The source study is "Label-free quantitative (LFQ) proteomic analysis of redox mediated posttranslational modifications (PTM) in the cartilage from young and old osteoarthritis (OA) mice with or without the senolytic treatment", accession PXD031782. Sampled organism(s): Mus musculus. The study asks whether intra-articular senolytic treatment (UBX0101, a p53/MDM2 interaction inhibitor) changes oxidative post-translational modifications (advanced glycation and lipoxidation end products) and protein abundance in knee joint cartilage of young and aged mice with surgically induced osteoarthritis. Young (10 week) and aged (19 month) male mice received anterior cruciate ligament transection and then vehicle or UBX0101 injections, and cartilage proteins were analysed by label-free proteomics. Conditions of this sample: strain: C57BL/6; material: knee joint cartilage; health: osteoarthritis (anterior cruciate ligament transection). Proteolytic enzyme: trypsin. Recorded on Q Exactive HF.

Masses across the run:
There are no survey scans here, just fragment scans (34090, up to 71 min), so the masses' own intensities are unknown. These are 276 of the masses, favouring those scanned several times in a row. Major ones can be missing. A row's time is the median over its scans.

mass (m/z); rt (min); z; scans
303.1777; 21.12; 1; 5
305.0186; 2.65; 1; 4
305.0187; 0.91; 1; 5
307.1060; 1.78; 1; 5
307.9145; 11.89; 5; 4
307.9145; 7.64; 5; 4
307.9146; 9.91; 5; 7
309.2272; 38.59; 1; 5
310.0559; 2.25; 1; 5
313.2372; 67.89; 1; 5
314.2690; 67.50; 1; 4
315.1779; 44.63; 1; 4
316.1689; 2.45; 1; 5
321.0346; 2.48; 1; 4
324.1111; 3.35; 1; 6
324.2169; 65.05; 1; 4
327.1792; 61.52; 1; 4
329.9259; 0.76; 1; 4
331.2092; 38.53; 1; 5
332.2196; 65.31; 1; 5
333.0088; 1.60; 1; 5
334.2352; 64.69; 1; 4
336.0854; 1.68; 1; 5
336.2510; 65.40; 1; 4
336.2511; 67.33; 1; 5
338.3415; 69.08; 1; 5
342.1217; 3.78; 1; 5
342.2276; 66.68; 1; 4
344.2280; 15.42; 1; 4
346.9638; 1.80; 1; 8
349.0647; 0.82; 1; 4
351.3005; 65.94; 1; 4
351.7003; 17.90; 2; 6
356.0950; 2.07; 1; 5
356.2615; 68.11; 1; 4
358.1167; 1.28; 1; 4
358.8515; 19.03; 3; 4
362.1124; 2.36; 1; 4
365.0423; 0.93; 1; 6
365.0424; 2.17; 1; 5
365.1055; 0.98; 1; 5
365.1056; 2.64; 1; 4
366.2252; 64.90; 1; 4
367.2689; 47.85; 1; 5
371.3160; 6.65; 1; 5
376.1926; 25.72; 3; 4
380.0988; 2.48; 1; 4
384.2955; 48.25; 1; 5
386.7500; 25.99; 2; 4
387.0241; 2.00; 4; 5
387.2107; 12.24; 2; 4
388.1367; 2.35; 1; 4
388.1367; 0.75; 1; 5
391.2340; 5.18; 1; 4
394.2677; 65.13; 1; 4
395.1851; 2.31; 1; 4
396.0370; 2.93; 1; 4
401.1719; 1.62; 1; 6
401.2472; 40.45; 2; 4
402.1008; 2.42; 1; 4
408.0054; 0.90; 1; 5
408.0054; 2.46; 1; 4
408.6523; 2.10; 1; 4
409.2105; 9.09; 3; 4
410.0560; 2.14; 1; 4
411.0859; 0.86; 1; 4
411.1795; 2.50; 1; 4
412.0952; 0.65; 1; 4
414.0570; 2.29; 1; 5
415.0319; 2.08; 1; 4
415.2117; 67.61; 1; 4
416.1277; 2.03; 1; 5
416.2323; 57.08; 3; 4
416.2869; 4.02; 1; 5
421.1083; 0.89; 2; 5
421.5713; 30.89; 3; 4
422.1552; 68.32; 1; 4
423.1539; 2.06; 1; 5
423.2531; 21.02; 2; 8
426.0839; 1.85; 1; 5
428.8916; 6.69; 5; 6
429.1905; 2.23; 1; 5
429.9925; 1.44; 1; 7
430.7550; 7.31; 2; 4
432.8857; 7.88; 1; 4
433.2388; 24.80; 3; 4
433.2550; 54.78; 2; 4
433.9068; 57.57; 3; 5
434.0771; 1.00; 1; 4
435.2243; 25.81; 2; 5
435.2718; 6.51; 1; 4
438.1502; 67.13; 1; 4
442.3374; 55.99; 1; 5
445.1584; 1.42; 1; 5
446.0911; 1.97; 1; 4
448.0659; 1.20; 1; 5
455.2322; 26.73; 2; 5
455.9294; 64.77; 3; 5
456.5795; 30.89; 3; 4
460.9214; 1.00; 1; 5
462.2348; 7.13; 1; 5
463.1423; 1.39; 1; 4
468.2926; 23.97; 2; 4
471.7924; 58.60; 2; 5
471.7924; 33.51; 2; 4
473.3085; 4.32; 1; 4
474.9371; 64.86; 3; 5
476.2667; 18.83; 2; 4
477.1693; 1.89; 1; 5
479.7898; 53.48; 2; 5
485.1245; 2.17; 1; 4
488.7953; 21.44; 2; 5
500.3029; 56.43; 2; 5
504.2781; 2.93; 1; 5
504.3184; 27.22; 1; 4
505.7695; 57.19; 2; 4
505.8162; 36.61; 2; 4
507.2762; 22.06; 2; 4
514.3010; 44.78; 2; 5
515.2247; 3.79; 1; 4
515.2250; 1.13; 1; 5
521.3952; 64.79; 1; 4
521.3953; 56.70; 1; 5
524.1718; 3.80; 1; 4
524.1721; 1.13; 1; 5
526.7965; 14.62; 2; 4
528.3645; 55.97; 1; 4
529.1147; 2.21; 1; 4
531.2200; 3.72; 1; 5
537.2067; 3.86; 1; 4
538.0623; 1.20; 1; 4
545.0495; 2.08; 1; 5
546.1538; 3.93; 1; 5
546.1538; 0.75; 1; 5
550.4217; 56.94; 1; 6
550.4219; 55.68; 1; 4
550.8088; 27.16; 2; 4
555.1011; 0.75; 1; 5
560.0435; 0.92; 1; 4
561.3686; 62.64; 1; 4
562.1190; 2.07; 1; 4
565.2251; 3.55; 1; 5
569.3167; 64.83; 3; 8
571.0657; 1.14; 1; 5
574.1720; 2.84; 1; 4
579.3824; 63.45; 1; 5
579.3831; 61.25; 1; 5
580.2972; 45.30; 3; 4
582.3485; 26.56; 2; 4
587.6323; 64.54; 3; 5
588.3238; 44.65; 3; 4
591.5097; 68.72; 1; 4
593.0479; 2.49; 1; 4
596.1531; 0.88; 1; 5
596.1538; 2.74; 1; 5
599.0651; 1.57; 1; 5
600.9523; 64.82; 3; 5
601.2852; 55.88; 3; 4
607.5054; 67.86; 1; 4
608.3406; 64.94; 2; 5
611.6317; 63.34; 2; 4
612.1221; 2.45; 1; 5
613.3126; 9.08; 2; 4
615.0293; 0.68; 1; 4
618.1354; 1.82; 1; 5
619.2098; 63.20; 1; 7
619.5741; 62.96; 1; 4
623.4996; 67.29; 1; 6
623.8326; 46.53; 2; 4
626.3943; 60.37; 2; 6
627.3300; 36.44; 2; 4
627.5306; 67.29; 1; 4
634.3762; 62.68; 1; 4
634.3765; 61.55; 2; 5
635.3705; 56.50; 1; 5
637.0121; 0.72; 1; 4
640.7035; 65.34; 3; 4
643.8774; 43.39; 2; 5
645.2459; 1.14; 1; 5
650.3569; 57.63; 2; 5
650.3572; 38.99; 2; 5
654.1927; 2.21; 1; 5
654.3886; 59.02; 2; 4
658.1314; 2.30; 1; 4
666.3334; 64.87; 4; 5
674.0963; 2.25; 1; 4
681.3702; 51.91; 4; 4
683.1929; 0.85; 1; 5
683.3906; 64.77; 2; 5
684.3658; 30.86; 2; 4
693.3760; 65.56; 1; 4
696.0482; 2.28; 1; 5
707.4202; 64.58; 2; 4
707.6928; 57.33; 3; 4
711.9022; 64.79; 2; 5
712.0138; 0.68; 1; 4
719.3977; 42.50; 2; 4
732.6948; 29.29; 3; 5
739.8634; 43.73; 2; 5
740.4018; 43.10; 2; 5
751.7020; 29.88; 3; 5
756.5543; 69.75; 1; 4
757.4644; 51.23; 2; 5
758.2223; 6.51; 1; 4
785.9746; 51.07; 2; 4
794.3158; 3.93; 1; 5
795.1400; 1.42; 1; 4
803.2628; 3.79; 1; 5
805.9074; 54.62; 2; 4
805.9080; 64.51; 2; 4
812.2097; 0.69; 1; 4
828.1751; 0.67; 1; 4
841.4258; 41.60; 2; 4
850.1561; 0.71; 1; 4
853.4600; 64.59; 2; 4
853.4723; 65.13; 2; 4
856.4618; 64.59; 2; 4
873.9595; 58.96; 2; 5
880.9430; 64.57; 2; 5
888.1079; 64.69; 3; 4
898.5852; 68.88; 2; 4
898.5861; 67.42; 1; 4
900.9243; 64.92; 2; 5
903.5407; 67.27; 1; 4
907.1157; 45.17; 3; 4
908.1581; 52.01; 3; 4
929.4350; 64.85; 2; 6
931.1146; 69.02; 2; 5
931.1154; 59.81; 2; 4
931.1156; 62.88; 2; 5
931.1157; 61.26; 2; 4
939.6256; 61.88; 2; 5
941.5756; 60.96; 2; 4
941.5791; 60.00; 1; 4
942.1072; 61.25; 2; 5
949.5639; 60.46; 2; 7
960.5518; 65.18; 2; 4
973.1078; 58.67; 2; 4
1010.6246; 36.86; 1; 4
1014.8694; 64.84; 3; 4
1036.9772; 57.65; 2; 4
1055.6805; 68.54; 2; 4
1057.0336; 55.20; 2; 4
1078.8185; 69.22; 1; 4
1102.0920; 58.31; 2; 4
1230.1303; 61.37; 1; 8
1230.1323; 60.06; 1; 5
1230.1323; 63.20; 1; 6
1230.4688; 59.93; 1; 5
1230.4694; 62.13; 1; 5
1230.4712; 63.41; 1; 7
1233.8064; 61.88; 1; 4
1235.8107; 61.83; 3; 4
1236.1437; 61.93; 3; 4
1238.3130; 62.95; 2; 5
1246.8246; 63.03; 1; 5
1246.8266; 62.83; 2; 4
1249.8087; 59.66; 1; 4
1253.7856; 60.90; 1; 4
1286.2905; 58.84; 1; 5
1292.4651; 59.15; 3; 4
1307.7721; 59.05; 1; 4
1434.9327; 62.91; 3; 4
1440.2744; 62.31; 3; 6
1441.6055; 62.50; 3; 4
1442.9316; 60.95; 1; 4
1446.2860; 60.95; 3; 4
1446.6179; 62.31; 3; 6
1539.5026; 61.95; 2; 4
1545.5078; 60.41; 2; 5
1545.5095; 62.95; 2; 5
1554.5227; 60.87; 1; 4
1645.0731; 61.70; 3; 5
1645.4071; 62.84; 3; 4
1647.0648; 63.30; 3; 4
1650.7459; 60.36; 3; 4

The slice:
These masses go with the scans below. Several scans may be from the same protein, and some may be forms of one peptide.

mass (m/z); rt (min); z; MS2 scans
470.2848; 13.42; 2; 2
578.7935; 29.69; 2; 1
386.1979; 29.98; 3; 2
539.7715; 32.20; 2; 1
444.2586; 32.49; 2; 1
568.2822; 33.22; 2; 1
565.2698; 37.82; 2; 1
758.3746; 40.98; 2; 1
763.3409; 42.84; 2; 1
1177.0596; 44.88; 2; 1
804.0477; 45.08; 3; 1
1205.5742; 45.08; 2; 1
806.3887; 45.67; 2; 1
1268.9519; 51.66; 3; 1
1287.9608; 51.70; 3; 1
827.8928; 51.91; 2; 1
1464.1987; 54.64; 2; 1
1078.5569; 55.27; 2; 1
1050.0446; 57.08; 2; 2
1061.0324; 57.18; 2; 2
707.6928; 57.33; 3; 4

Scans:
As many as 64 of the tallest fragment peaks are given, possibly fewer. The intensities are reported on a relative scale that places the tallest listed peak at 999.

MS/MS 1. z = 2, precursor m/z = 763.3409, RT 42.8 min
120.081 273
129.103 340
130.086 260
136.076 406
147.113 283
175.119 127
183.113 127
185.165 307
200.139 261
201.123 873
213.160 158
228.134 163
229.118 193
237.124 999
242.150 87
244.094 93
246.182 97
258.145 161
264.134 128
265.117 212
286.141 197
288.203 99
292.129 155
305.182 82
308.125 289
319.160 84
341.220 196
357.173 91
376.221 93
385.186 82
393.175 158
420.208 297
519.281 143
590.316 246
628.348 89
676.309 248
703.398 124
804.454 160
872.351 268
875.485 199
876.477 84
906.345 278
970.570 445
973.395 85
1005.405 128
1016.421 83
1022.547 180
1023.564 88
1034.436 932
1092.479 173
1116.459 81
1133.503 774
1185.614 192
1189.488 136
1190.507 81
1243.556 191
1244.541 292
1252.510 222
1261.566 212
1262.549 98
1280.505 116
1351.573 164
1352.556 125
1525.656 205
Peaks accounted for:
m/z 147.113: y1
m/z 246.182: y2
m/z 1034.436: y8
m/z 1133.503: y9
m/z 1261.566: y10
m/z 265.117: b2
m/z 393.175: b3
m/z 872.351: b7
m/z 973.395: b8
m/z 1280.505: b10
m/z 129.103: y1-H2O
m/z 130.086: y1-NH3
m/z 1016.421: y8-H2O
m/z 1116.459: y9-NH3
m/z 1243.556: y10-H2O
m/z 1244.541: y10-NH3
m/z 237.124: a2
m/z 1252.510: a10
m/z 200.139: internal-QV-CO
m/z 228.134: internal-QV
m/z 264.134: internal-YQ-CO
m/z 292.129: internal-YQ
m/z 120.081: imm. F
m/z 136.076: imm. Y
Call: TYQVGWDTFC[Carbamidomethyl]VK plus a sodium ion in place of a proton (+21.982 Da), site not determined
Estimated probability: 90%
Runners-up: none

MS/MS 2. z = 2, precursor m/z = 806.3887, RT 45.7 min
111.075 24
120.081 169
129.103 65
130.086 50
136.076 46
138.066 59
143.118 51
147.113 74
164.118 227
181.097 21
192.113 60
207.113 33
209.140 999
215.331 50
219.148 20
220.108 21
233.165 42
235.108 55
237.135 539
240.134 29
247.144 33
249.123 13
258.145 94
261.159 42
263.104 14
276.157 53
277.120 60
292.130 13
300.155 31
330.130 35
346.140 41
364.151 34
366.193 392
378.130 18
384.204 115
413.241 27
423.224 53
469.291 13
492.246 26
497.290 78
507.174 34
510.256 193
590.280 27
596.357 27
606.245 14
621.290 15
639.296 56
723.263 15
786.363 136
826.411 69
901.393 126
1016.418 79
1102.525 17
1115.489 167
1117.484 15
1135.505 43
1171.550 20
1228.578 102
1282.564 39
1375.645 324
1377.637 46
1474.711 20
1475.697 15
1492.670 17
Peaks accounted for:
m/z 147.113: y1
m/z 276.157: y2
m/z 423.224: y3
m/z 510.256: y4
m/z 639.296: y5
m/z 786.363: y6
m/z 901.393: y7
m/z 1016.418: y8
m/z 1115.489: y9
m/z 1228.578: y10
m/z 1375.645: y11
m/z 1474.711: y12
m/z 237.135: b2
m/z 384.204: b3
m/z 497.290: b4
m/z 596.357: b5
m/z 826.411: b7
m/z 1102.525: b9
m/z 129.103: y1-H2O
m/z 130.086: y1-NH3
m/z 258.145: y2-H2O
m/z 492.246: y4-H2O
m/z 621.290: y5-H2O
m/z 366.193: b3-H2O
m/z 1171.550: b10-H2O
m/z 209.140: a2
m/z 469.291: a4
m/z 207.113: internal-SF-CO
m/z 219.148: internal-VF-CO
m/z 233.165: internal-FI-CO
m/z 235.108: internal-SF
m/z 247.144: internal-VF
m/z 249.123: internal-FE-CO
m/z 261.159: internal-FI
m/z 263.104: internal-DF
m/z 277.120: internal-FE
m/z 330.130: internal-VDD
m/z 346.140: internal-FES-H2O
m/z 364.151: internal-FES
m/z 378.130: internal-DDF
m/z 507.174: internal-DDFE
m/z 120.081: imm. F
Call: HVFIVDDFESFEK
Estimated probability: 99%
Runners-up: none

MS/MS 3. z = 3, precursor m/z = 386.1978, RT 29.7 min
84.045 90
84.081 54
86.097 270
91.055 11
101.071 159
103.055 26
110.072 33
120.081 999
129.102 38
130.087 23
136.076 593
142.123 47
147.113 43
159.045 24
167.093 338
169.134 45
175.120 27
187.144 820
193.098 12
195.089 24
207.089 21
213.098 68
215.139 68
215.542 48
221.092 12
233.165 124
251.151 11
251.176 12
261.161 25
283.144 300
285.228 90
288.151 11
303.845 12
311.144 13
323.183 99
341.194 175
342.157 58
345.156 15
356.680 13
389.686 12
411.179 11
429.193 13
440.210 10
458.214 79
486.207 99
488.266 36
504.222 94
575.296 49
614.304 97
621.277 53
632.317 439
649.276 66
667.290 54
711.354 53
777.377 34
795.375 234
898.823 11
Peaks accounted for:
m/z 147.113: y1
m/z 341.194: y2
m/z 488.266: y3
m/z 575.296: y4
m/z 288.151: y4^2+
m/z 632.317: y5
m/z 795.375: y6
m/z 215.139: b2
m/z 129.102: y1-H2O
m/z 130.087: y1-NH3
m/z 323.183: y2-H2O
m/z 614.304: y5-H2O
m/z 777.377: y6-H2O
m/z 187.144: a2
m/z 193.098: internal-YG-CO
m/z 221.092: internal-YG
m/z 233.165: internal-LF-CO
m/z 261.161: internal-LF
m/z 342.157: internal-FH[Carbamidomethyl]
m/z 84.081: imm. K-NH3
m/z 86.097: imm. L/I
m/z 110.072: imm. H
m/z 120.081: imm. F
m/z 136.076: imm. Y
Call: TLFYGSFH[Carbamidomethyl]K
Estimated probability: 90%
Runners-up: none

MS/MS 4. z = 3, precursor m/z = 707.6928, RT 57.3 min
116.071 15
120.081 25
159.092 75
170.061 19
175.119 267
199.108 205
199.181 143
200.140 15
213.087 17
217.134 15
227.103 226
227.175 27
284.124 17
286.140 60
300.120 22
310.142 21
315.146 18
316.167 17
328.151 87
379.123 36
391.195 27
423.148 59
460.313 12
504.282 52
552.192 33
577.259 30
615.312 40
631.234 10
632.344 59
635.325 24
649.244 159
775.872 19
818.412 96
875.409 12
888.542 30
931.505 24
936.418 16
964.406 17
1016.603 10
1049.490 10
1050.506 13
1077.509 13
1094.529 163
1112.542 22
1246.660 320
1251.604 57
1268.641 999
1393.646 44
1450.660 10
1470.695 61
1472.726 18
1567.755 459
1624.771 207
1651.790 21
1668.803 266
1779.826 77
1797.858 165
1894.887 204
Peaks accounted for:
m/z 175.119: y1
m/z 391.195: y3
m/z 504.282: y4
m/z 632.344: y5
m/z 818.412: y6
m/z 931.505: y7
m/z 1246.660: y10
m/z 1470.695: y12
m/z 1567.755: y13
m/z 1668.803: y14
m/z 1797.858: y15
m/z 1894.887: y16
m/z 227.175: b2
m/z 875.409: b8
m/z 615.312: y5-NH3
m/z 775.872: y13-NH3^2+
m/z 1651.790: y14-NH3
m/z 1779.826: y15-H2O
m/z 199.181: a2
m/z 199.108: internal-TP
m/z 227.103: internal-PE
m/z 286.140: internal-TPS
m/z 310.142: internal-PET-H2O
m/z 315.146: internal-WQ
m/z 316.167: internal-PFA
m/z 328.151: internal-PET
m/z 423.148: internal-TPSD[Cation:Na]
m/z 649.244: internal-PETPSD[Cation:Na]
m/z 120.081: imm. F
m/z 159.092: imm. W
Call: LLPETPSDPFAIWQITDR with a sodium ion in place of a proton (+21.982 Da) (unlocalised)
Estimated probability: 90%
Runners-up: none

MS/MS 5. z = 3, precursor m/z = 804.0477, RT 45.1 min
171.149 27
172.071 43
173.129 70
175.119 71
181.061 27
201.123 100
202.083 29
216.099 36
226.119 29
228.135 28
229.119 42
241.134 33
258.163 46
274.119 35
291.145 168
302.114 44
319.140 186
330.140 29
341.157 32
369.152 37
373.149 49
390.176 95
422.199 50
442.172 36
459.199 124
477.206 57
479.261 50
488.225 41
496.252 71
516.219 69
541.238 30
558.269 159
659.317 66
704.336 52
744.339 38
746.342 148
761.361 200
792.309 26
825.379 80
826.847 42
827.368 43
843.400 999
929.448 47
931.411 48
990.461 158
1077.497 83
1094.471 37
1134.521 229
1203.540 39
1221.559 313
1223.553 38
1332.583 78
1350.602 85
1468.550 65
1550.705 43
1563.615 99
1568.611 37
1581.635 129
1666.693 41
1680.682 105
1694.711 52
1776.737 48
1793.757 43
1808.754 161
Peaks accounted for:
m/z 175.119: y1
m/z 496.252: y4
m/z 659.317: y5
m/z 746.342: y6
m/z 843.400: y7
m/z 422.199: y7^2+
m/z 990.461: y8
m/z 1077.497: y9
m/z 1134.521: y10
m/z 1221.559: y11
m/z 1350.602: y12
m/z 1550.705: y14
m/z 825.379: y15^2+
m/z 172.071: b1
m/z 319.140: b2
m/z 390.176: b3
m/z 477.206: b4
m/z 704.336: b6
m/z 761.361: b7
m/z 1203.540: y11-H2O
m/z 1332.583: y12-H2O
m/z 302.114: b2-NH3
m/z 373.149: b3-NH3
m/z 459.199: b4-H2O
m/z 558.269: b5-H2O
m/z 744.339: b7-NH3
m/z 929.448: b9-H2O
m/z 291.145: a2
m/z 173.129: internal-SL-CO
m/z 201.123: internal-SL
m/z 228.135: internal-VQ
Call: [Carbamidomethyl]-NFASVQGVSLESGSFPSYSAYR
Estimated probability: 85%
Runners-up: none

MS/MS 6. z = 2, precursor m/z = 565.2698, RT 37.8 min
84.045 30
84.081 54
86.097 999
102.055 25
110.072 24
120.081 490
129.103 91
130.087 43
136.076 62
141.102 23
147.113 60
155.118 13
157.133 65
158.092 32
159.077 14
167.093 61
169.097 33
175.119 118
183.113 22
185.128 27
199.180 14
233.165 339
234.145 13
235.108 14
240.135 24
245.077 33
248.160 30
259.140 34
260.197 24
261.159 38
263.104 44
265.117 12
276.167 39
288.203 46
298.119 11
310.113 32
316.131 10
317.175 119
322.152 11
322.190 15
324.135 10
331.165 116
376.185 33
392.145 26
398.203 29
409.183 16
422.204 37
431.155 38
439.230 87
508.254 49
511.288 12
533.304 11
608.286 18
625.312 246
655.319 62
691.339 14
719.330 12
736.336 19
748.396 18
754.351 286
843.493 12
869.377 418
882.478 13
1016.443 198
Peaks accounted for:
m/z 175.119: y1
m/z 276.167: y2
m/z 439.230: y3
m/z 625.312: y4
m/z 754.351: y5
m/z 869.377: y6
m/z 1016.443: y7
m/z 261.159: b2
m/z 376.185: b3
m/z 158.092: y1-NH3
m/z 259.140: y2-NH3
m/z 422.204: y3-NH3
m/z 608.286: y4-NH3
m/z 736.336: y5-H2O
m/z 233.165: a2
m/z 235.108: internal-FD-CO
m/z 245.077: internal-DE
m/z 263.104: internal-FD
m/z 265.117: internal-YT
m/z 298.119: internal-EW-H2O
m/z 316.131: internal-EW
m/z 392.145: internal-FDE
m/z 431.155: internal-DEW
m/z 84.045: imm. E-H2O
m/z 86.097: imm. L/I
m/z 102.055: imm. E
m/z 120.081: imm. F
m/z 136.076: imm. Y
Call: IFDEWYTR
Estimated probability: 99%
Runners-up: none

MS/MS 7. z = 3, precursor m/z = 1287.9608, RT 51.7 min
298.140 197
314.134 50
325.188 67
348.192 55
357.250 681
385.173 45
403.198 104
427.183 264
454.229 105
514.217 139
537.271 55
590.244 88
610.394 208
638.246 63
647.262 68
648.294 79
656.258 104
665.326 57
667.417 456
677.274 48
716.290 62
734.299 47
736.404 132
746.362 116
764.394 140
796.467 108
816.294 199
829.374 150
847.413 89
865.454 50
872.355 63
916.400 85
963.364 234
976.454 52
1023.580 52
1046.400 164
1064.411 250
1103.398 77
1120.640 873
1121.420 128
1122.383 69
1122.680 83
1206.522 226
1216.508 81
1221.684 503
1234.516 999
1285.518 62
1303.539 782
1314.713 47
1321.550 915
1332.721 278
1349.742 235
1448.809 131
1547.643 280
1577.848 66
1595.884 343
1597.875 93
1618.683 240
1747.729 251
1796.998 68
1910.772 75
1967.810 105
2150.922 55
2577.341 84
Peaks accounted for:
m/z 357.250: y3
m/z 610.394: y6
m/z 667.417: y7
m/z 1023.580: y10
m/z 1120.640: y11
m/z 1221.684: y12
m/z 1349.742: y13
m/z 1448.809: y14
m/z 1595.884: y15
m/z 656.258: b6
m/z 816.294: b7
m/z 963.364: b8
m/z 1064.411: b9
m/z 1234.516: b11
m/z 1321.550: b12
m/z 1547.643: b14
m/z 1618.683: b15
m/z 1747.729: b16
m/z 1910.772: b17
m/z 1967.810: b18
m/z 1332.721: y13-NH3
m/z 1046.400: b9-H2O
m/z 1216.508: b11-H2O
m/z 1303.539: b12-H2O
m/z 1206.522: a11
m/z 298.140: internal-PEA
m/z 314.134: internal-SPE
m/z 325.188: internal-PNL
m/z 348.192: internal-TVF
m/z 385.173: internal-SPEA
m/z 427.183: internal-PEAE
m/z 454.229: internal-PNLE
m/z 590.244: internal-PEAEY
Call: GSETSH[Carbamidomethyl]C[Carbamidomethyl]FTGLSPEAEYGVTVFVQTPNLEGPGVPIK
Estimated probability: 45%
Runners-up: [Carbamidomethyl]-GSETSHC[Carbamidomethyl]FTGLSPEAEYGVTVFVQTPNLEGPGVPIK 15%
The peaks do not settle the modification site.

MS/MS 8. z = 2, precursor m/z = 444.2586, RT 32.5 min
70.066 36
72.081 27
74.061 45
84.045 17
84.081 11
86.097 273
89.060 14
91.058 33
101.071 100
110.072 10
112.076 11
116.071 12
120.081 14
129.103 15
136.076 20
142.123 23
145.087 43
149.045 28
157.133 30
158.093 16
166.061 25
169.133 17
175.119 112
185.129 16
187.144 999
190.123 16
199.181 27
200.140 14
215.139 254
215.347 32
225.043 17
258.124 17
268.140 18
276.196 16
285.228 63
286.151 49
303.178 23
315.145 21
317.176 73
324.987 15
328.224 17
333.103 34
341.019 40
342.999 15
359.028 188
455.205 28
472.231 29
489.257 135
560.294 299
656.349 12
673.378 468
Peaks accounted for:
m/z 175.119: y1
m/z 303.178: y2
m/z 489.257: y3
m/z 560.294: y4
m/z 673.378: y5
m/z 215.139: b2
m/z 328.224: b3
m/z 158.093: y1-NH3
m/z 286.151: y2-NH3
m/z 472.231: y3-NH3
m/z 656.349: y5-NH3
m/z 74.061: a1
m/z 187.144: a2
m/z 157.133: internal-LA-CO
m/z 185.129: internal-LA
m/z 258.124: internal-AW
m/z 315.145: internal-WQ
m/z 84.045: imm. Q-NH3
m/z 86.097: imm. L/I
m/z 101.071: imm. Q
Call: TLLAWQR
Estimated probability: 99%
Runners-up: none

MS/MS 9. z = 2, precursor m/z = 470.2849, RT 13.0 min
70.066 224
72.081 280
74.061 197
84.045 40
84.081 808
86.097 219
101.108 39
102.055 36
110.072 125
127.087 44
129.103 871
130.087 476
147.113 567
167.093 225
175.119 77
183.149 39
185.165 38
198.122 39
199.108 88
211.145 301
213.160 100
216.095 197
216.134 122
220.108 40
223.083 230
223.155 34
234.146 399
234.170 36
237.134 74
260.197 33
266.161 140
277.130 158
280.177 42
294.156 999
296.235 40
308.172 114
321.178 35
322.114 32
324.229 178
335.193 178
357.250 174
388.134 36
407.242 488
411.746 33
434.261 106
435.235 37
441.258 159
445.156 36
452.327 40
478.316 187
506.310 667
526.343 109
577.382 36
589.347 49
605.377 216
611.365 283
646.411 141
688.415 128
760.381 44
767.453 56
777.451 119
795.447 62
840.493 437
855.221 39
Peaks accounted for:
m/z 147.113: y1
m/z 234.146: y2
m/z 335.193: y3
m/z 434.261: y4
m/z 646.411: y6
m/z 840.493: y7
m/z 294.156: b2
m/z 407.242: b3
m/z 506.310: b4
m/z 605.377: b5
m/z 129.103: y1-H2O
m/z 130.087: y1-NH3
m/z 216.134: y2-H2O
m/z 411.746: y7-H2O^2+
m/z 688.415: b6-H2O
m/z 266.161: a2
m/z 478.316: a4
m/z 577.382: a5
m/z 185.165: internal-IV-CO
m/z 213.160: internal-IV
m/z 280.177: internal-H[Carbamidomethyl]I-CO
m/z 308.172: internal-H[Carbamidomethyl]I
m/z 72.081: imm. V
m/z 74.061: imm. T
m/z 84.081: imm. K-NH3
m/z 86.097: imm. L/I
m/z 101.108: imm. K
m/z 110.072: imm. H
Call: VH[Carbamidomethyl]IVVTSK
Estimated probability: 80%
Runners-up: [Carbamidomethyl]-VHIVVTSK 10%
The peaks do not settle the modification site.

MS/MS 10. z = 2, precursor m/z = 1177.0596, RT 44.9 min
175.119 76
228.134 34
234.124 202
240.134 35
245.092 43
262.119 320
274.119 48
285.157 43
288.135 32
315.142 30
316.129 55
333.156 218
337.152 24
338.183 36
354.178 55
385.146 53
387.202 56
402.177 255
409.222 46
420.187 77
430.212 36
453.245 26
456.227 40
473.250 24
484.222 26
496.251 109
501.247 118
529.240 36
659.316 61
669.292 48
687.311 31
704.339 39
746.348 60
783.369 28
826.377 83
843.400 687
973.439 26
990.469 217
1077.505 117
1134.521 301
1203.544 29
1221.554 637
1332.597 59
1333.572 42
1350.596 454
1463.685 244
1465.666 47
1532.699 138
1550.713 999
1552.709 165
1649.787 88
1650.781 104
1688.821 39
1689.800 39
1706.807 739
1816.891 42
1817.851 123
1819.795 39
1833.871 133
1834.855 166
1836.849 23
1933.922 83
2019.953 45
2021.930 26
Against scan 5, this peptide measures about 57.02 Da lighter. Shared peaks include that scan's y6, y7, y8, y9, y10, y11, y12 and y14. Shifted by that mass: that scan's b2 to 262.119, b3 to 333.156, b4 to 420.187, b7 to 704.339.
Peaks accounted for:
m/z 175.119: y1
m/z 338.183: y2
m/z 409.222: y3
m/z 496.251: y4
m/z 659.316: y5
m/z 746.348: y6
m/z 843.400: y7
m/z 990.469: y8
m/z 1077.505: y9
m/z 1134.521: y10
m/z 1221.554: y11
m/z 1350.596: y12
m/z 1463.685: y13
m/z 1550.713: y14
m/z 1649.787: y15
m/z 1706.807: y16
m/z 1834.855: y17
m/z 1933.922: y18
m/z 262.119: b2
m/z 333.156: b3
m/z 420.187: b4
m/z 704.339: b7
m/z 826.377: y7-NH3
m/z 973.439: y8-NH3
m/z 1203.544: y11-H2O
m/z 1332.597: y12-H2O
m/z 1333.572: y12-NH3
m/z 1532.699: y14-H2O
m/z 1817.851: y17-NH3
m/z 245.092: b2-NH3
m/z 315.142: b3-H2O
m/z 316.129: b3-NH3
m/z 402.177: b4-H2O
m/z 501.247: b5-H2O
m/z 687.311: b7-NH3
m/z 234.124: a2
m/z 228.134: internal-VQ
m/z 285.157: internal-VQG
m/z 669.292: internal-PSYSAY
m/z 1650.781: y15 13C
Call: NFASVQGVSLESGSFPSYSAYR
Estimated probability: 99%
Runners-up: none

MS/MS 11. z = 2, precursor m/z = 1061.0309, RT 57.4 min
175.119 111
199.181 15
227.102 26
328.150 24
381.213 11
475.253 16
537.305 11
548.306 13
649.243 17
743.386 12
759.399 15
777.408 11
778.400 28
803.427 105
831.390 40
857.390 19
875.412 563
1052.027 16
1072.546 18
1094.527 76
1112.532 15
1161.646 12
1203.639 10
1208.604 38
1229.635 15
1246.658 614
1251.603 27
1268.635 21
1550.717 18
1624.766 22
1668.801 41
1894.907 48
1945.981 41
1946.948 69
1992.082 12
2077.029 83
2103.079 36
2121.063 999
Peaks accounted for: -
Call: no confident match

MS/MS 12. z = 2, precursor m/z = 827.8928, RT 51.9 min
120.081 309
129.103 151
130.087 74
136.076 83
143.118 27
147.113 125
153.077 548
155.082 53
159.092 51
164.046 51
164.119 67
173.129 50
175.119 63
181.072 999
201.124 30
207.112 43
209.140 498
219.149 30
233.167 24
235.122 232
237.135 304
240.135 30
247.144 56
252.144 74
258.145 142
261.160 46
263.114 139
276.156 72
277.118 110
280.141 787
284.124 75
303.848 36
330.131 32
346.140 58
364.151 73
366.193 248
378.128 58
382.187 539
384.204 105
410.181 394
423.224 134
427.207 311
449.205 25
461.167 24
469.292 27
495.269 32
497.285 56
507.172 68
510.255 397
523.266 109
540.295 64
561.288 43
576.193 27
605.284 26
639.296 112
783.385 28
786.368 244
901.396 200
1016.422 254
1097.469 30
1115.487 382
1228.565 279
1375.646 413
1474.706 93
Relative to scan 2, this peptide measures about 43.01 Da heavier. Recurring here: scan 2's y5, y6, y7, y8, y9, y10, y11 and y12. Shifted by that mass: scan 2's b2 to 280.141, b3 to 427.207, b4 to 540.295.
Peaks accounted for:
m/z 147.113: y1
m/z 276.156: y2
m/z 423.224: y3
m/z 510.255: y4
m/z 639.296: y5
m/z 786.368: y6
m/z 901.396: y7
m/z 1016.422: y8
m/z 1115.487: y9
m/z 1228.565: y10
m/z 1375.646: y11
m/z 1474.706: y12
m/z 181.072: b1
m/z 280.141: b2
m/z 427.207: b3
m/z 540.295: b4
m/z 129.103: y1-H2O
m/z 130.087: y1-NH3
m/z 258.145: y2-H2O
m/z 1097.469: y9-H2O
m/z 153.077: a1
m/z 252.144: a2
m/z 219.149: internal-VF-CO
m/z 233.167: internal-FI-CO
m/z 247.144: internal-VF
m/z 261.160: internal-FI
m/z 277.118: internal-FE
m/z 330.131: internal-VDD
m/z 346.140: internal-FES-H2O
m/z 364.151: internal-FES
m/z 378.128: internal-DDF
m/z 507.172: internal-DDFE
m/z 120.081: imm. F
Call: [Carbamyl]-HVFIVDDFESFEK
Estimated probability: 85%
Runners-up: none

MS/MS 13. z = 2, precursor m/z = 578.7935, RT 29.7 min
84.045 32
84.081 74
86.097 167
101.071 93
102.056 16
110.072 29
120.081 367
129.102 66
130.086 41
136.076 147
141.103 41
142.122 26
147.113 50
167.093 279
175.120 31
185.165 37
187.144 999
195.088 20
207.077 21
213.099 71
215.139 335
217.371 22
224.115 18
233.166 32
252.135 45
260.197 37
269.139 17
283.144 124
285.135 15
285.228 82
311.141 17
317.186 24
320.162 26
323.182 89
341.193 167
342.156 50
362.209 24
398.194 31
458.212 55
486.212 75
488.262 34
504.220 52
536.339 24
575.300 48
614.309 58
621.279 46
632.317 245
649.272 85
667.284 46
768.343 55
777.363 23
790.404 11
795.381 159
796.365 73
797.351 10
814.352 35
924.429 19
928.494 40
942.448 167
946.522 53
The same neutral mass as scan 3, in a different charge state and at about the same time. The peaks in common include that scan's b2, y1, y2, y3, y4, y5 and y6.
Peaks accounted for:
m/z 147.113: y1
m/z 341.193: y2
m/z 488.262: y3
m/z 575.300: y4
m/z 632.317: y5
m/z 795.381: y6
m/z 398.194: y6^2+
m/z 942.448: y7
m/z 215.139: b2
m/z 362.209: b3
m/z 129.102: y1-H2O
m/z 130.086: y1-NH3
m/z 323.182: y2-H2O
m/z 614.309: y5-H2O
m/z 777.363: y6-H2O
m/z 187.144: a2
m/z 283.144: internal-FY-CO
m/z 311.141: internal-FY
m/z 342.156: internal-FH[Carbamidomethyl]
m/z 486.212: internal-GSFH[Carbamidomethyl]
m/z 84.081: imm. K-NH3
m/z 86.097: imm. L/I
m/z 110.072: imm. H
m/z 120.081: imm. F
m/z 136.076: imm. Y
Call: TLFYGSFH[Carbamidomethyl]K
Estimated probability: 90%
Runners-up: none

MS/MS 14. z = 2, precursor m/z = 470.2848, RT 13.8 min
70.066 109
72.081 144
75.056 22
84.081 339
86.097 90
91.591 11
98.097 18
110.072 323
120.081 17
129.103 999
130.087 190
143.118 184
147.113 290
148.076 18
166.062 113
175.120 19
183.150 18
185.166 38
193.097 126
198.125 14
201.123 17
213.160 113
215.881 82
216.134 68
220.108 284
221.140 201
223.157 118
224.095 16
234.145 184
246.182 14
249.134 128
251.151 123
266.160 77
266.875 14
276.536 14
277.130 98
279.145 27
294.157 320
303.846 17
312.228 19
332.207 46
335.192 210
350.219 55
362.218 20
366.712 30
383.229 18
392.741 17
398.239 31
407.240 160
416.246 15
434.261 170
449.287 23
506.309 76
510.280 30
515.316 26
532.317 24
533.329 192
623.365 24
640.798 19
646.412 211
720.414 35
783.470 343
Peaks accounted for:
m/z 147.113: y1
m/z 234.145: y2
m/z 335.192: y3
m/z 434.261: y4
m/z 533.329: y5
m/z 646.412: y6
m/z 783.470: y7
m/z 294.157: b2
m/z 407.240: b3
m/z 506.309: b4
m/z 130.087: y1-NH3
m/z 216.134: y2-H2O
m/z 416.246: y4-H2O
m/z 515.316: y5-H2O
m/z 129.103: a1
m/z 266.160: a2
m/z 185.166: internal-IV-CO
m/z 201.123: internal-VT
m/z 213.160: internal-IV
m/z 223.157: internal-HI-CO
m/z 251.151: internal-HI
m/z 312.228: internal-IVV
m/z 350.219: internal-HIV
m/z 449.287: internal-HIVV
m/z 72.081: imm. V
m/z 84.081: imm. K-NH3
m/z 86.097: imm. L/I
m/z 110.072: imm. H
Call: [Carbamidomethyl]-VHIVVTSK
Estimated probability: 90%
Runners-up: none

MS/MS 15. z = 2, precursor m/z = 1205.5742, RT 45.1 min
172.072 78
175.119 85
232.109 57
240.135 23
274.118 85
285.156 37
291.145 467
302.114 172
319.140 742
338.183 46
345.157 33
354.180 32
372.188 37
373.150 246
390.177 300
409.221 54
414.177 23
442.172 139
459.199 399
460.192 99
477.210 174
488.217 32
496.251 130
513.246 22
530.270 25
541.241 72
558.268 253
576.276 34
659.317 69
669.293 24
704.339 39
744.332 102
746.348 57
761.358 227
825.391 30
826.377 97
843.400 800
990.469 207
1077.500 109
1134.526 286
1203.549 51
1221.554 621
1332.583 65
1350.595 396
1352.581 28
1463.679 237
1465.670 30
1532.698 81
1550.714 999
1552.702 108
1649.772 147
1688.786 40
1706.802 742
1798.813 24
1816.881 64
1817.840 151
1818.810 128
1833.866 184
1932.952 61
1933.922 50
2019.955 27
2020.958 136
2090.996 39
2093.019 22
Same neutral mass as scan 5, in a different charge state and at about the same time. The peaks in common include that scan's y7, y8, y9, y10, y11, y12, y14 and y15^2+.
Peaks accounted for:
m/z 175.119: y1
m/z 338.183: y2
m/z 409.221: y3
m/z 496.251: y4
m/z 659.317: y5
m/z 746.348: y6
m/z 843.400: y7
m/z 990.469: y8
m/z 1077.500: y9
m/z 1134.526: y10
m/z 1221.554: y11
m/z 1350.595: y12
m/z 1463.679: y13
m/z 1550.714: y14
m/z 1649.772: y15
m/z 825.391: y15^2+
m/z 1706.802: y16
m/z 1933.922: y18
m/z 2020.958: y19
m/z 172.072: b1
m/z 319.140: b2
m/z 390.177: b3
m/z 477.210: b4
m/z 576.276: b5
m/z 704.339: b6
m/z 761.358: b7
m/z 826.377: y7-NH3
m/z 1203.549: y11-H2O
m/z 1332.583: y12-H2O
m/z 1532.698: y14-H2O
m/z 1688.786: y16-H2O
m/z 1817.840: y17-NH3
m/z 302.114: b2-NH3
m/z 373.150: b3-NH3
m/z 459.199: b4-H2O
m/z 558.268: b5-H2O
m/z 744.332: b7-NH3
m/z 291.145: a2
m/z 285.156: internal-VQG
m/z 372.188: internal-SVQG
m/z 669.293: internal-PSYSAY
Call: [Carbamidomethyl]-NFASVQGVSLESGSFPSYSAYR
Estimated probability: 85%
Runners-up: none

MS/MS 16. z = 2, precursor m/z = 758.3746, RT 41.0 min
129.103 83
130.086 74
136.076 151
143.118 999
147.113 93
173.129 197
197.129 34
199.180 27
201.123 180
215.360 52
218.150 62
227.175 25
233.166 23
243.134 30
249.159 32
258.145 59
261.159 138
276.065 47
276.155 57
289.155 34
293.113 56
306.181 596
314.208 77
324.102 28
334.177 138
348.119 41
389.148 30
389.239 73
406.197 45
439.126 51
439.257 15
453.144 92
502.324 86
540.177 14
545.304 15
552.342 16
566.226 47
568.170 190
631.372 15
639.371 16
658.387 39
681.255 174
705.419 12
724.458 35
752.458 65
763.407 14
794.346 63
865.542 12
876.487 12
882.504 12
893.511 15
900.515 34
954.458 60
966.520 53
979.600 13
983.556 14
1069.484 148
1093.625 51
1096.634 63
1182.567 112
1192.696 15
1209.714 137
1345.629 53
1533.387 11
Peaks accounted for:
m/z 147.113: y1
m/z 276.155: y2
m/z 389.239: y3
m/z 502.324: y4
m/z 631.372: y5
m/z 954.458: y7
m/z 1069.484: y8
m/z 1182.567: y9
m/z 1345.629: y10
m/z 334.177: b2
m/z 129.103: y1-H2O
m/z 130.086: y1-NH3
m/z 258.145: y2-H2O
m/z 143.118: a1
m/z 306.181: a2
m/z 199.180: internal-II-CO
m/z 227.175: internal-II
m/z 243.134: internal-EI
m/z 276.065: internal-DC[Carbamidomethyl]
m/z 293.113: internal-YE
m/z 324.102: internal-C[Carbamidomethyl]Y
m/z 389.148: internal-IDC[Carbamidomethyl]
m/z 406.197: internal-YEI
m/z 439.126: internal-DC[Carbamidomethyl]Y
m/z 453.144: internal-C[Carbamidomethyl]YE
m/z 566.226: internal-C[Carbamidomethyl]YEI
m/z 568.170: internal-DC[Carbamidomethyl]YE
m/z 136.076: imm. Y
Call: [Carbamidomethyl]-IYIDC[Carbamidomethyl]YEIIEK
Estimated probability: 85%
Runners-up: none

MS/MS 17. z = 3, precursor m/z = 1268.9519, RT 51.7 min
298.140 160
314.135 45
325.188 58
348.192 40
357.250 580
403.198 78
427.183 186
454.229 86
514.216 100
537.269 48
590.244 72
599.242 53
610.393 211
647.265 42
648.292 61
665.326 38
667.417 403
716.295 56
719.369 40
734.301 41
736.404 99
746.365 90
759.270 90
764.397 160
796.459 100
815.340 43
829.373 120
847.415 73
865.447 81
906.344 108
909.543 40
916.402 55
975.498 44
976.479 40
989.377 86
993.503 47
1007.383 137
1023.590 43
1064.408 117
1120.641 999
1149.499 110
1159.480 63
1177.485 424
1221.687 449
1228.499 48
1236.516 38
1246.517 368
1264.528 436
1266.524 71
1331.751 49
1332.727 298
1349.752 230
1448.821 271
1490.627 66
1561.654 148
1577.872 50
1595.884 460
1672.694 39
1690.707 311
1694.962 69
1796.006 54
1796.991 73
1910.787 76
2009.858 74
Peaks accounted for:
m/z 357.250: y3
m/z 610.393: y6
m/z 667.417: y7
m/z 796.459: y8
m/z 909.543: y9
m/z 1023.590: y10
m/z 1120.641: y11
m/z 1221.687: y12
m/z 1349.752: y13
m/z 1448.821: y14
m/z 1595.884: y15
m/z 1694.962: y16
m/z 1796.006: y17
m/z 599.242: b6
m/z 759.270: b7
m/z 906.344: b8
m/z 1007.383: b9
m/z 1064.408: b10
m/z 1177.485: b11
m/z 1264.528: b12
m/z 1490.627: b14
m/z 1561.654: b15
m/z 1690.707: b16
m/z 1910.787: b18
m/z 2009.858: b19
m/z 1331.751: y13-H2O
m/z 1332.727: y13-NH3
m/z 1577.872: y15-H2O
m/z 989.377: b9-H2O
m/z 1159.480: b11-H2O
m/z 1246.517: b12-H2O
m/z 1672.694: b16-H2O
m/z 1149.499: a11
m/z 298.140: internal-PEA
m/z 314.135: internal-SPE
m/z 325.188: internal-PNL
m/z 348.192: internal-TVF
m/z 427.183: internal-PEAE
m/z 454.229: internal-PNLE
m/z 590.244: internal-PEAEY
m/z 647.265: internal-PEAEYG
Call: GSETSHC[Carbamidomethyl]FTGLSPEAEYGVTVFVQTPNLEGPGVPIK
Estimated probability: 99%
Runners-up: none

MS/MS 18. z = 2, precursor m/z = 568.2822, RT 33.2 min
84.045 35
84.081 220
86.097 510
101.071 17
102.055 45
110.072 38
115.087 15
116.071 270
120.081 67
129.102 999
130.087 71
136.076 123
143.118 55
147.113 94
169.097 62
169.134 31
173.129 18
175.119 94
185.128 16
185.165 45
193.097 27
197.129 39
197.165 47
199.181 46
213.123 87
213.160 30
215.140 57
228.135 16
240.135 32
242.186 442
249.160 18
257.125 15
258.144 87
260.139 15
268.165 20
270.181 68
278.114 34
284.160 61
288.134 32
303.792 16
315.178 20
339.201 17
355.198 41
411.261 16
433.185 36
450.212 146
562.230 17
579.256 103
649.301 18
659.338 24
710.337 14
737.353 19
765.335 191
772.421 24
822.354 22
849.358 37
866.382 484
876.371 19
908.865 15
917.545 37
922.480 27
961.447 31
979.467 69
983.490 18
Peaks accounted for:
m/z 175.119: y1
m/z 450.212: y4
m/z 579.256: y5
m/z 765.335: y6
m/z 866.382: y7
m/z 979.467: y8
m/z 270.181: b2
m/z 961.447: b8
m/z 433.185: y4-NH3
m/z 562.230: y5-NH3
m/z 849.358: y7-NH3
m/z 129.102: a1
m/z 242.186: a2
m/z 197.129: internal-LT-H2O
m/z 215.140: internal-LT
m/z 260.139: internal-TW-CO
m/z 288.134: internal-TW
m/z 84.045: imm. E-H2O
m/z 86.097: imm. L/I
m/z 102.055: imm. E
Call: [Carbamidomethyl]-VLTWESGMR
Estimated probability: 85%
Runners-up: none

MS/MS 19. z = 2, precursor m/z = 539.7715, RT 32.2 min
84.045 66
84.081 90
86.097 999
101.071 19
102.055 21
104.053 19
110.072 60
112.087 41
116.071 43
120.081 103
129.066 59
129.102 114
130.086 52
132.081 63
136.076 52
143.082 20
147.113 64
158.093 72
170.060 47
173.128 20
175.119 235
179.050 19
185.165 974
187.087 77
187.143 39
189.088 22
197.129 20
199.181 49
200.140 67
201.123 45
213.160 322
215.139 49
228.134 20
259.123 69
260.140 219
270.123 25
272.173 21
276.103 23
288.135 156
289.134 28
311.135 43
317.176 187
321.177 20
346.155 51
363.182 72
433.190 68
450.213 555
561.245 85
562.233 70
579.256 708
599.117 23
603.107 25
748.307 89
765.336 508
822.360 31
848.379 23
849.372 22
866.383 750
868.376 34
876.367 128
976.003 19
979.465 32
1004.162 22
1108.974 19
Compared with scan 18, this peptide measures about 57.02 Da lighter. Recurring here: that scan's y1, y4, y5, y6, y7 and y8. Moved by the same mass: scan 18's b2 to 213.160.
Peaks accounted for:
m/z 175.119: y1
m/z 363.182: y3
m/z 450.213: y4
m/z 579.256: y5
m/z 765.336: y6
m/z 866.383: y7
m/z 979.465: y8
m/z 213.160: b2
m/z 158.093: y1-NH3
m/z 289.134: y2-NH3
m/z 346.155: y3-NH3
m/z 433.190: y4-NH3
m/z 561.245: y5-H2O
m/z 562.233: y5-NH3
m/z 748.307: y6-NH3
m/z 848.379: y7-H2O
m/z 185.165: a2
m/z 187.143: internal-LT-CO
m/z 197.129: internal-LT-H2O
m/z 215.139: internal-LT
m/z 260.140: internal-TW-CO
m/z 270.123: internal-TW-H2O
m/z 276.103: internal-SGM
m/z 288.135: internal-TW
m/z 84.045: imm. E-H2O
m/z 86.097: imm. L/I
m/z 102.055: imm. E
m/z 104.053: imm. M
m/z 112.087: imm. R-NH3
Call: VLTWESGMR
Estimated probability: 99%
Runners-up: none

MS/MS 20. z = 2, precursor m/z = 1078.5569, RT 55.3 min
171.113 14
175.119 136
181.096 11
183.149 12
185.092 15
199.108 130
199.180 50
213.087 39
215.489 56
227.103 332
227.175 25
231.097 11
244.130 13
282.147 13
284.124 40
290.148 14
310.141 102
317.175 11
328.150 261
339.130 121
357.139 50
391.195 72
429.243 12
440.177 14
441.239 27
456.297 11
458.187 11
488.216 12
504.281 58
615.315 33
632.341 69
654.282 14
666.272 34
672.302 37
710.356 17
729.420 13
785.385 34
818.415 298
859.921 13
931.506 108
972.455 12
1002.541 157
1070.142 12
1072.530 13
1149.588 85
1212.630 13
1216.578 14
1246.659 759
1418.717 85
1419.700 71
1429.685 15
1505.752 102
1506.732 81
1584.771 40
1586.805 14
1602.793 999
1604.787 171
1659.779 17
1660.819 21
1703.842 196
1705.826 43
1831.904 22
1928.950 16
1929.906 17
Compared with scan 4, the neutral mass is about 35.04 Da heavier. Shared peaks include that scan's b2, y1, y3, y4, y5, y6, y7 and y10. Moved by the same mass: that scan's y12 to 1505.752, y13 to 1602.793, y14 to 1703.842, y16 to 1929.906.
Peaks accounted for:
m/z 175.119: y1
m/z 290.148: y2
m/z 391.195: y3
m/z 504.281: y4
m/z 632.341: y5
m/z 818.415: y6
m/z 931.506: y7
m/z 1002.541: y8
m/z 1149.588: y9
m/z 1246.659: y10
m/z 1418.717: y11
m/z 1505.752: y12
m/z 1602.793: y13
m/z 1703.842: y14
m/z 1929.906: y16
m/z 227.175: b2
m/z 615.315: y5-NH3
m/z 1584.771: y13-H2O
m/z 199.180: a2
m/z 171.113: internal-TP-CO
m/z 181.096: internal-TP-H2O
m/z 185.092: internal-PS
m/z 199.108: internal-TP
m/z 213.087: internal-ET-H2O
m/z 227.103: internal-PE
m/z 231.097: internal-ET
m/z 310.141: internal-PET-H2O
m/z 328.150: internal-PET
m/z 339.130: internal-PSD[Carbamidomethyl]-H2O
m/z 357.139: internal-PSD[Carbamidomethyl]
m/z 441.239: internal-LPET
m/z 458.187: internal-TPSD[Carbamidomethyl]
m/z 488.216: internal-D[Carbamidomethyl]PFA
m/z 672.302: internal-PSD[Carbamidomethyl]PFA
Call: LLPETPSD[Carbamidomethyl]PFAIWQITDR
Estimated probability: 90%
Runners-up: none

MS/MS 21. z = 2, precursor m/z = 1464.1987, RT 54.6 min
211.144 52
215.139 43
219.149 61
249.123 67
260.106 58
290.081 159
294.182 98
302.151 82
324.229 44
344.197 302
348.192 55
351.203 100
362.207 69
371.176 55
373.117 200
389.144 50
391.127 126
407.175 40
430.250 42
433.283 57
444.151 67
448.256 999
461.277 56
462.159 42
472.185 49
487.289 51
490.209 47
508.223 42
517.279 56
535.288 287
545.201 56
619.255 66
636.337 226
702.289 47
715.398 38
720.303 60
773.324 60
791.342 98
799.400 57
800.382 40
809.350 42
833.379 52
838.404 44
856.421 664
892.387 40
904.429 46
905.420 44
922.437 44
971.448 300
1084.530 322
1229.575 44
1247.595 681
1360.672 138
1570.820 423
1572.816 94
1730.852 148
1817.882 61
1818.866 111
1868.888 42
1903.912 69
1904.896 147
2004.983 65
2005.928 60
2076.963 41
Peaks accounted for:
m/z 294.182: y2
m/z 351.203: y3
m/z 448.256: y4
m/z 535.288: y5
m/z 636.337: y6
m/z 799.400: y7
m/z 856.421: y8
m/z 971.448: y9
m/z 1084.530: y10
m/z 1247.595: y11
m/z 1360.672: y12
m/z 1570.820: y14
m/z 1730.852: y15
m/z 1817.882: y16
m/z 1904.896: y17
m/z 215.139: b2
m/z 362.207: b3
m/z 461.277: b4
m/z 922.437: b8
m/z 517.279: y5-H2O
m/z 838.404: y8-H2O
m/z 1229.575: y11-H2O
m/z 344.197: b3-H2O
m/z 833.379: b7-H2O
m/z 904.429: b8-H2O
m/z 433.283: a4
m/z 211.144: internal-PL
m/z 249.123: internal-TF
m/z 260.106: internal-VC[Carbamidomethyl]
m/z 290.081: internal-C[Carbamidomethyl]E
m/z 302.151: internal-PGF
m/z 324.229: internal-PLI
m/z 348.192: internal-TFV
m/z 371.176: internal-C[Carbamidomethyl]PL
m/z 373.117: internal-C[Carbamidomethyl]ET-H2O
m/z 391.127: internal-C[Carbamidomethyl]ET
m/z 407.175: internal-FVC[Carbamidomethyl]
m/z 487.289: internal-PLIY
m/z 508.223: internal-TFVC[Carbamidomethyl]
Call: ITFVC[Carbamidomethyl]ETATSSC[Carbamidomethyl]PLIYLDGYTSPGFK
Estimated probability: 99%
Runners-up: none

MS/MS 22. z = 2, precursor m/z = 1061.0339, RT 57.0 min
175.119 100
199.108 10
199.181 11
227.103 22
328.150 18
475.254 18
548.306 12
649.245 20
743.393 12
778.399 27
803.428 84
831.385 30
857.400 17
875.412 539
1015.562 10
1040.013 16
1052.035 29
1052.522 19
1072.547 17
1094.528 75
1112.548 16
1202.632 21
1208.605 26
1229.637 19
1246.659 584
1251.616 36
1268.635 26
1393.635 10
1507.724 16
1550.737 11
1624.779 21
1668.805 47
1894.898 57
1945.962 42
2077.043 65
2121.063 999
Peaks accounted for:
m/z 175.119: y1
m/z 1246.659: y10
m/z 1894.898: y16
m/z 475.254: b4
m/z 875.412: b8
m/z 1229.637: y10-NH3
m/z 857.400: b8-H2O
m/z 199.181: a2
m/z 1052.035: p-H2O^2+
m/z 1052.522: p-NH3^2+
m/z 2121.063: p
m/z 199.108: internal-TP
m/z 649.245: internal-PE[Cation:Na]TPSD
m/z 743.393: internal-PFAIWQ
Call: LLPETPSDPFAIWQITDR with a sodium ion in place of a proton (+21.982 Da) (unlocalised)
Estimated probability: 40%
Runners-up: none

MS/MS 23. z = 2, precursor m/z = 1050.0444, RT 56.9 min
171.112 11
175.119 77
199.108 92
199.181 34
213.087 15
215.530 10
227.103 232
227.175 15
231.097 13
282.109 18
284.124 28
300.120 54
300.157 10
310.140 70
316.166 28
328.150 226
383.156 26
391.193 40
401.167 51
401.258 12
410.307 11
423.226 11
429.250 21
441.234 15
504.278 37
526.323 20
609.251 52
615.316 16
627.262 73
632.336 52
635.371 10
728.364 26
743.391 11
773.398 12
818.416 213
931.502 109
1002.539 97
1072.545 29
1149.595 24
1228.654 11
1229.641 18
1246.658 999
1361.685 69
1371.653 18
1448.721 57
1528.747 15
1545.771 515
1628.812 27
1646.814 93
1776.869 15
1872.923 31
Against scan 20, this peptide measures about 57.03 Da lighter. The peaks in common include scan 20's y1, y3, y4, y5, y6, y7, y8 and y10. Shifted by that mass: scan 20's y11 to 1361.685, y12 to 1448.721, y13 to 1545.771, y14 to 1646.814.
Peaks accounted for:
m/z 175.119: y1
m/z 391.193: y3
m/z 504.278: y4
m/z 632.336: y5
m/z 818.416: y6
m/z 931.502: y7
m/z 1002.539: y8
m/z 1246.658: y10
m/z 1361.685: y11
m/z 1448.721: y12
m/z 1545.771: y13
m/z 1646.814: y14
m/z 1872.923: y16
m/z 227.175: b2
m/z 615.316: y5-NH3
m/z 1228.654: y10-H2O
m/z 1229.641: y10-NH3
m/z 1528.747: y13-NH3
m/z 1628.812: y14-H2O
m/z 199.181: a2
m/z 171.112: internal-TP-CO
m/z 199.108: internal-TP
m/z 213.087: internal-DP
m/z 227.103: internal-PE
m/z 231.097: internal-ET
m/z 282.109: internal-PSD-H2O
m/z 300.120: internal-PSD
m/z 310.140: internal-PET-H2O
m/z 316.166: internal-PFA
m/z 328.150: internal-PET
m/z 401.167: internal-TPSD
m/z 429.250: internal-PFAI
m/z 441.234: internal-LPET
m/z 627.262: internal-PETPSD
m/z 743.391: internal-PFAIWQ
Call: LLPETPSDPFAIWQITDR
Estimated probability: 99%
Runners-up: none

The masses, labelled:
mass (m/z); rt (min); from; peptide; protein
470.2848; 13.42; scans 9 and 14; [Carbamidomethyl]-VHIVVTSK; Col12a1
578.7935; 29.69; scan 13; TLFYGSFH[Carbamidomethyl]K; Col12a1
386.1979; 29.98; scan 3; TLFYGSFH[Carbamidomethyl]K; Col12a1
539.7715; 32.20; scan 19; VLTWESGMR; Col12a1
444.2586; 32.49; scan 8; TLLAWQR; Plbd1
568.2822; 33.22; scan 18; [Carbamidomethyl]-VLTWESGMR; Col12a1
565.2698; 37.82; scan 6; IFDEWYTR; Col12a1
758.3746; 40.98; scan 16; [Carbamidomethyl]-IYIDC[Carbamidomethyl]YEIIEK; Col12a1
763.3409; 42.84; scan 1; TYQVGWDTFC[Carbamidomethyl]VK with a sodium ion in place of a proton (+21.982 Da); the site is not settled; Col12a1
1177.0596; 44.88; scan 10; NFASVQGVSLESGSFPSYSAYR; Col12a1
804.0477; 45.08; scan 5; [Carbamidomethyl]-NFASVQGVSLESGSFPSYSAYR; Col12a1
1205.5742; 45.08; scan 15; [Carbamidomethyl]-NFASVQGVSLESGSFPSYSAYR; Col12a1
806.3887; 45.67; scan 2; HVFIVDDFESFEK; Col12a1
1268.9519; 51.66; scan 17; GSETSHC[Carbamidomethyl]FTGLSPEAEYGVTVFVQTPNLEGPGVPIK; Col12a1
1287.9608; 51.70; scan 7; GSETSH[Carbamidomethyl]C[Carbamidomethyl]FTGLSPEAEYGVTVFVQTPNLEGPGVPIK (only a guess); Col12a1, if the peptide is right
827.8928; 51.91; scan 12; [Carbamyl]-HVFIVDDFESFEK; Col12a1
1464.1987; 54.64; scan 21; ITFVC[Carbamidomethyl]ETATSSC[Carbamidomethyl]PLIYLDGYTSPGFK; Col12a1
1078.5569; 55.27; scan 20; LLPETPSD[Carbamidomethyl]PFAIWQITDR; Col12a1
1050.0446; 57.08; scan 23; LLPETPSDPFAIWQITDR; Col12a1
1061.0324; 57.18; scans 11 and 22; LLPETPSDPFAIWQITDR with a sodium ion in place of a proton (+21.982 Da) (unlocalised) (only a guess); Col12a1, if the peptide is right
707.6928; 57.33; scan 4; LLPETPSDPFAIWQITDR and a sodium ion in place of a proton (+21.982 Da), position not fixed by the fragments; Col12a1

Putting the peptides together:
- Scans 1, 2, 3, 4, 5, 6, 9, 10, 12, 13, 14, 15, 16, 17, 18, 19, 20, 21 and 23: 11 peptides of Collagen alpha-1(XII) chain (Col12a1, Q60847). These scans cover residues 2126-2133, 2214-2225, 2254-2289, 2416-2424, 2481-2493, 2499-2524, 2535-2556, 2587-2604, 2644-2660 and 2664-2674 of its 3120 residues. Scans 7 and 22 may belong here too.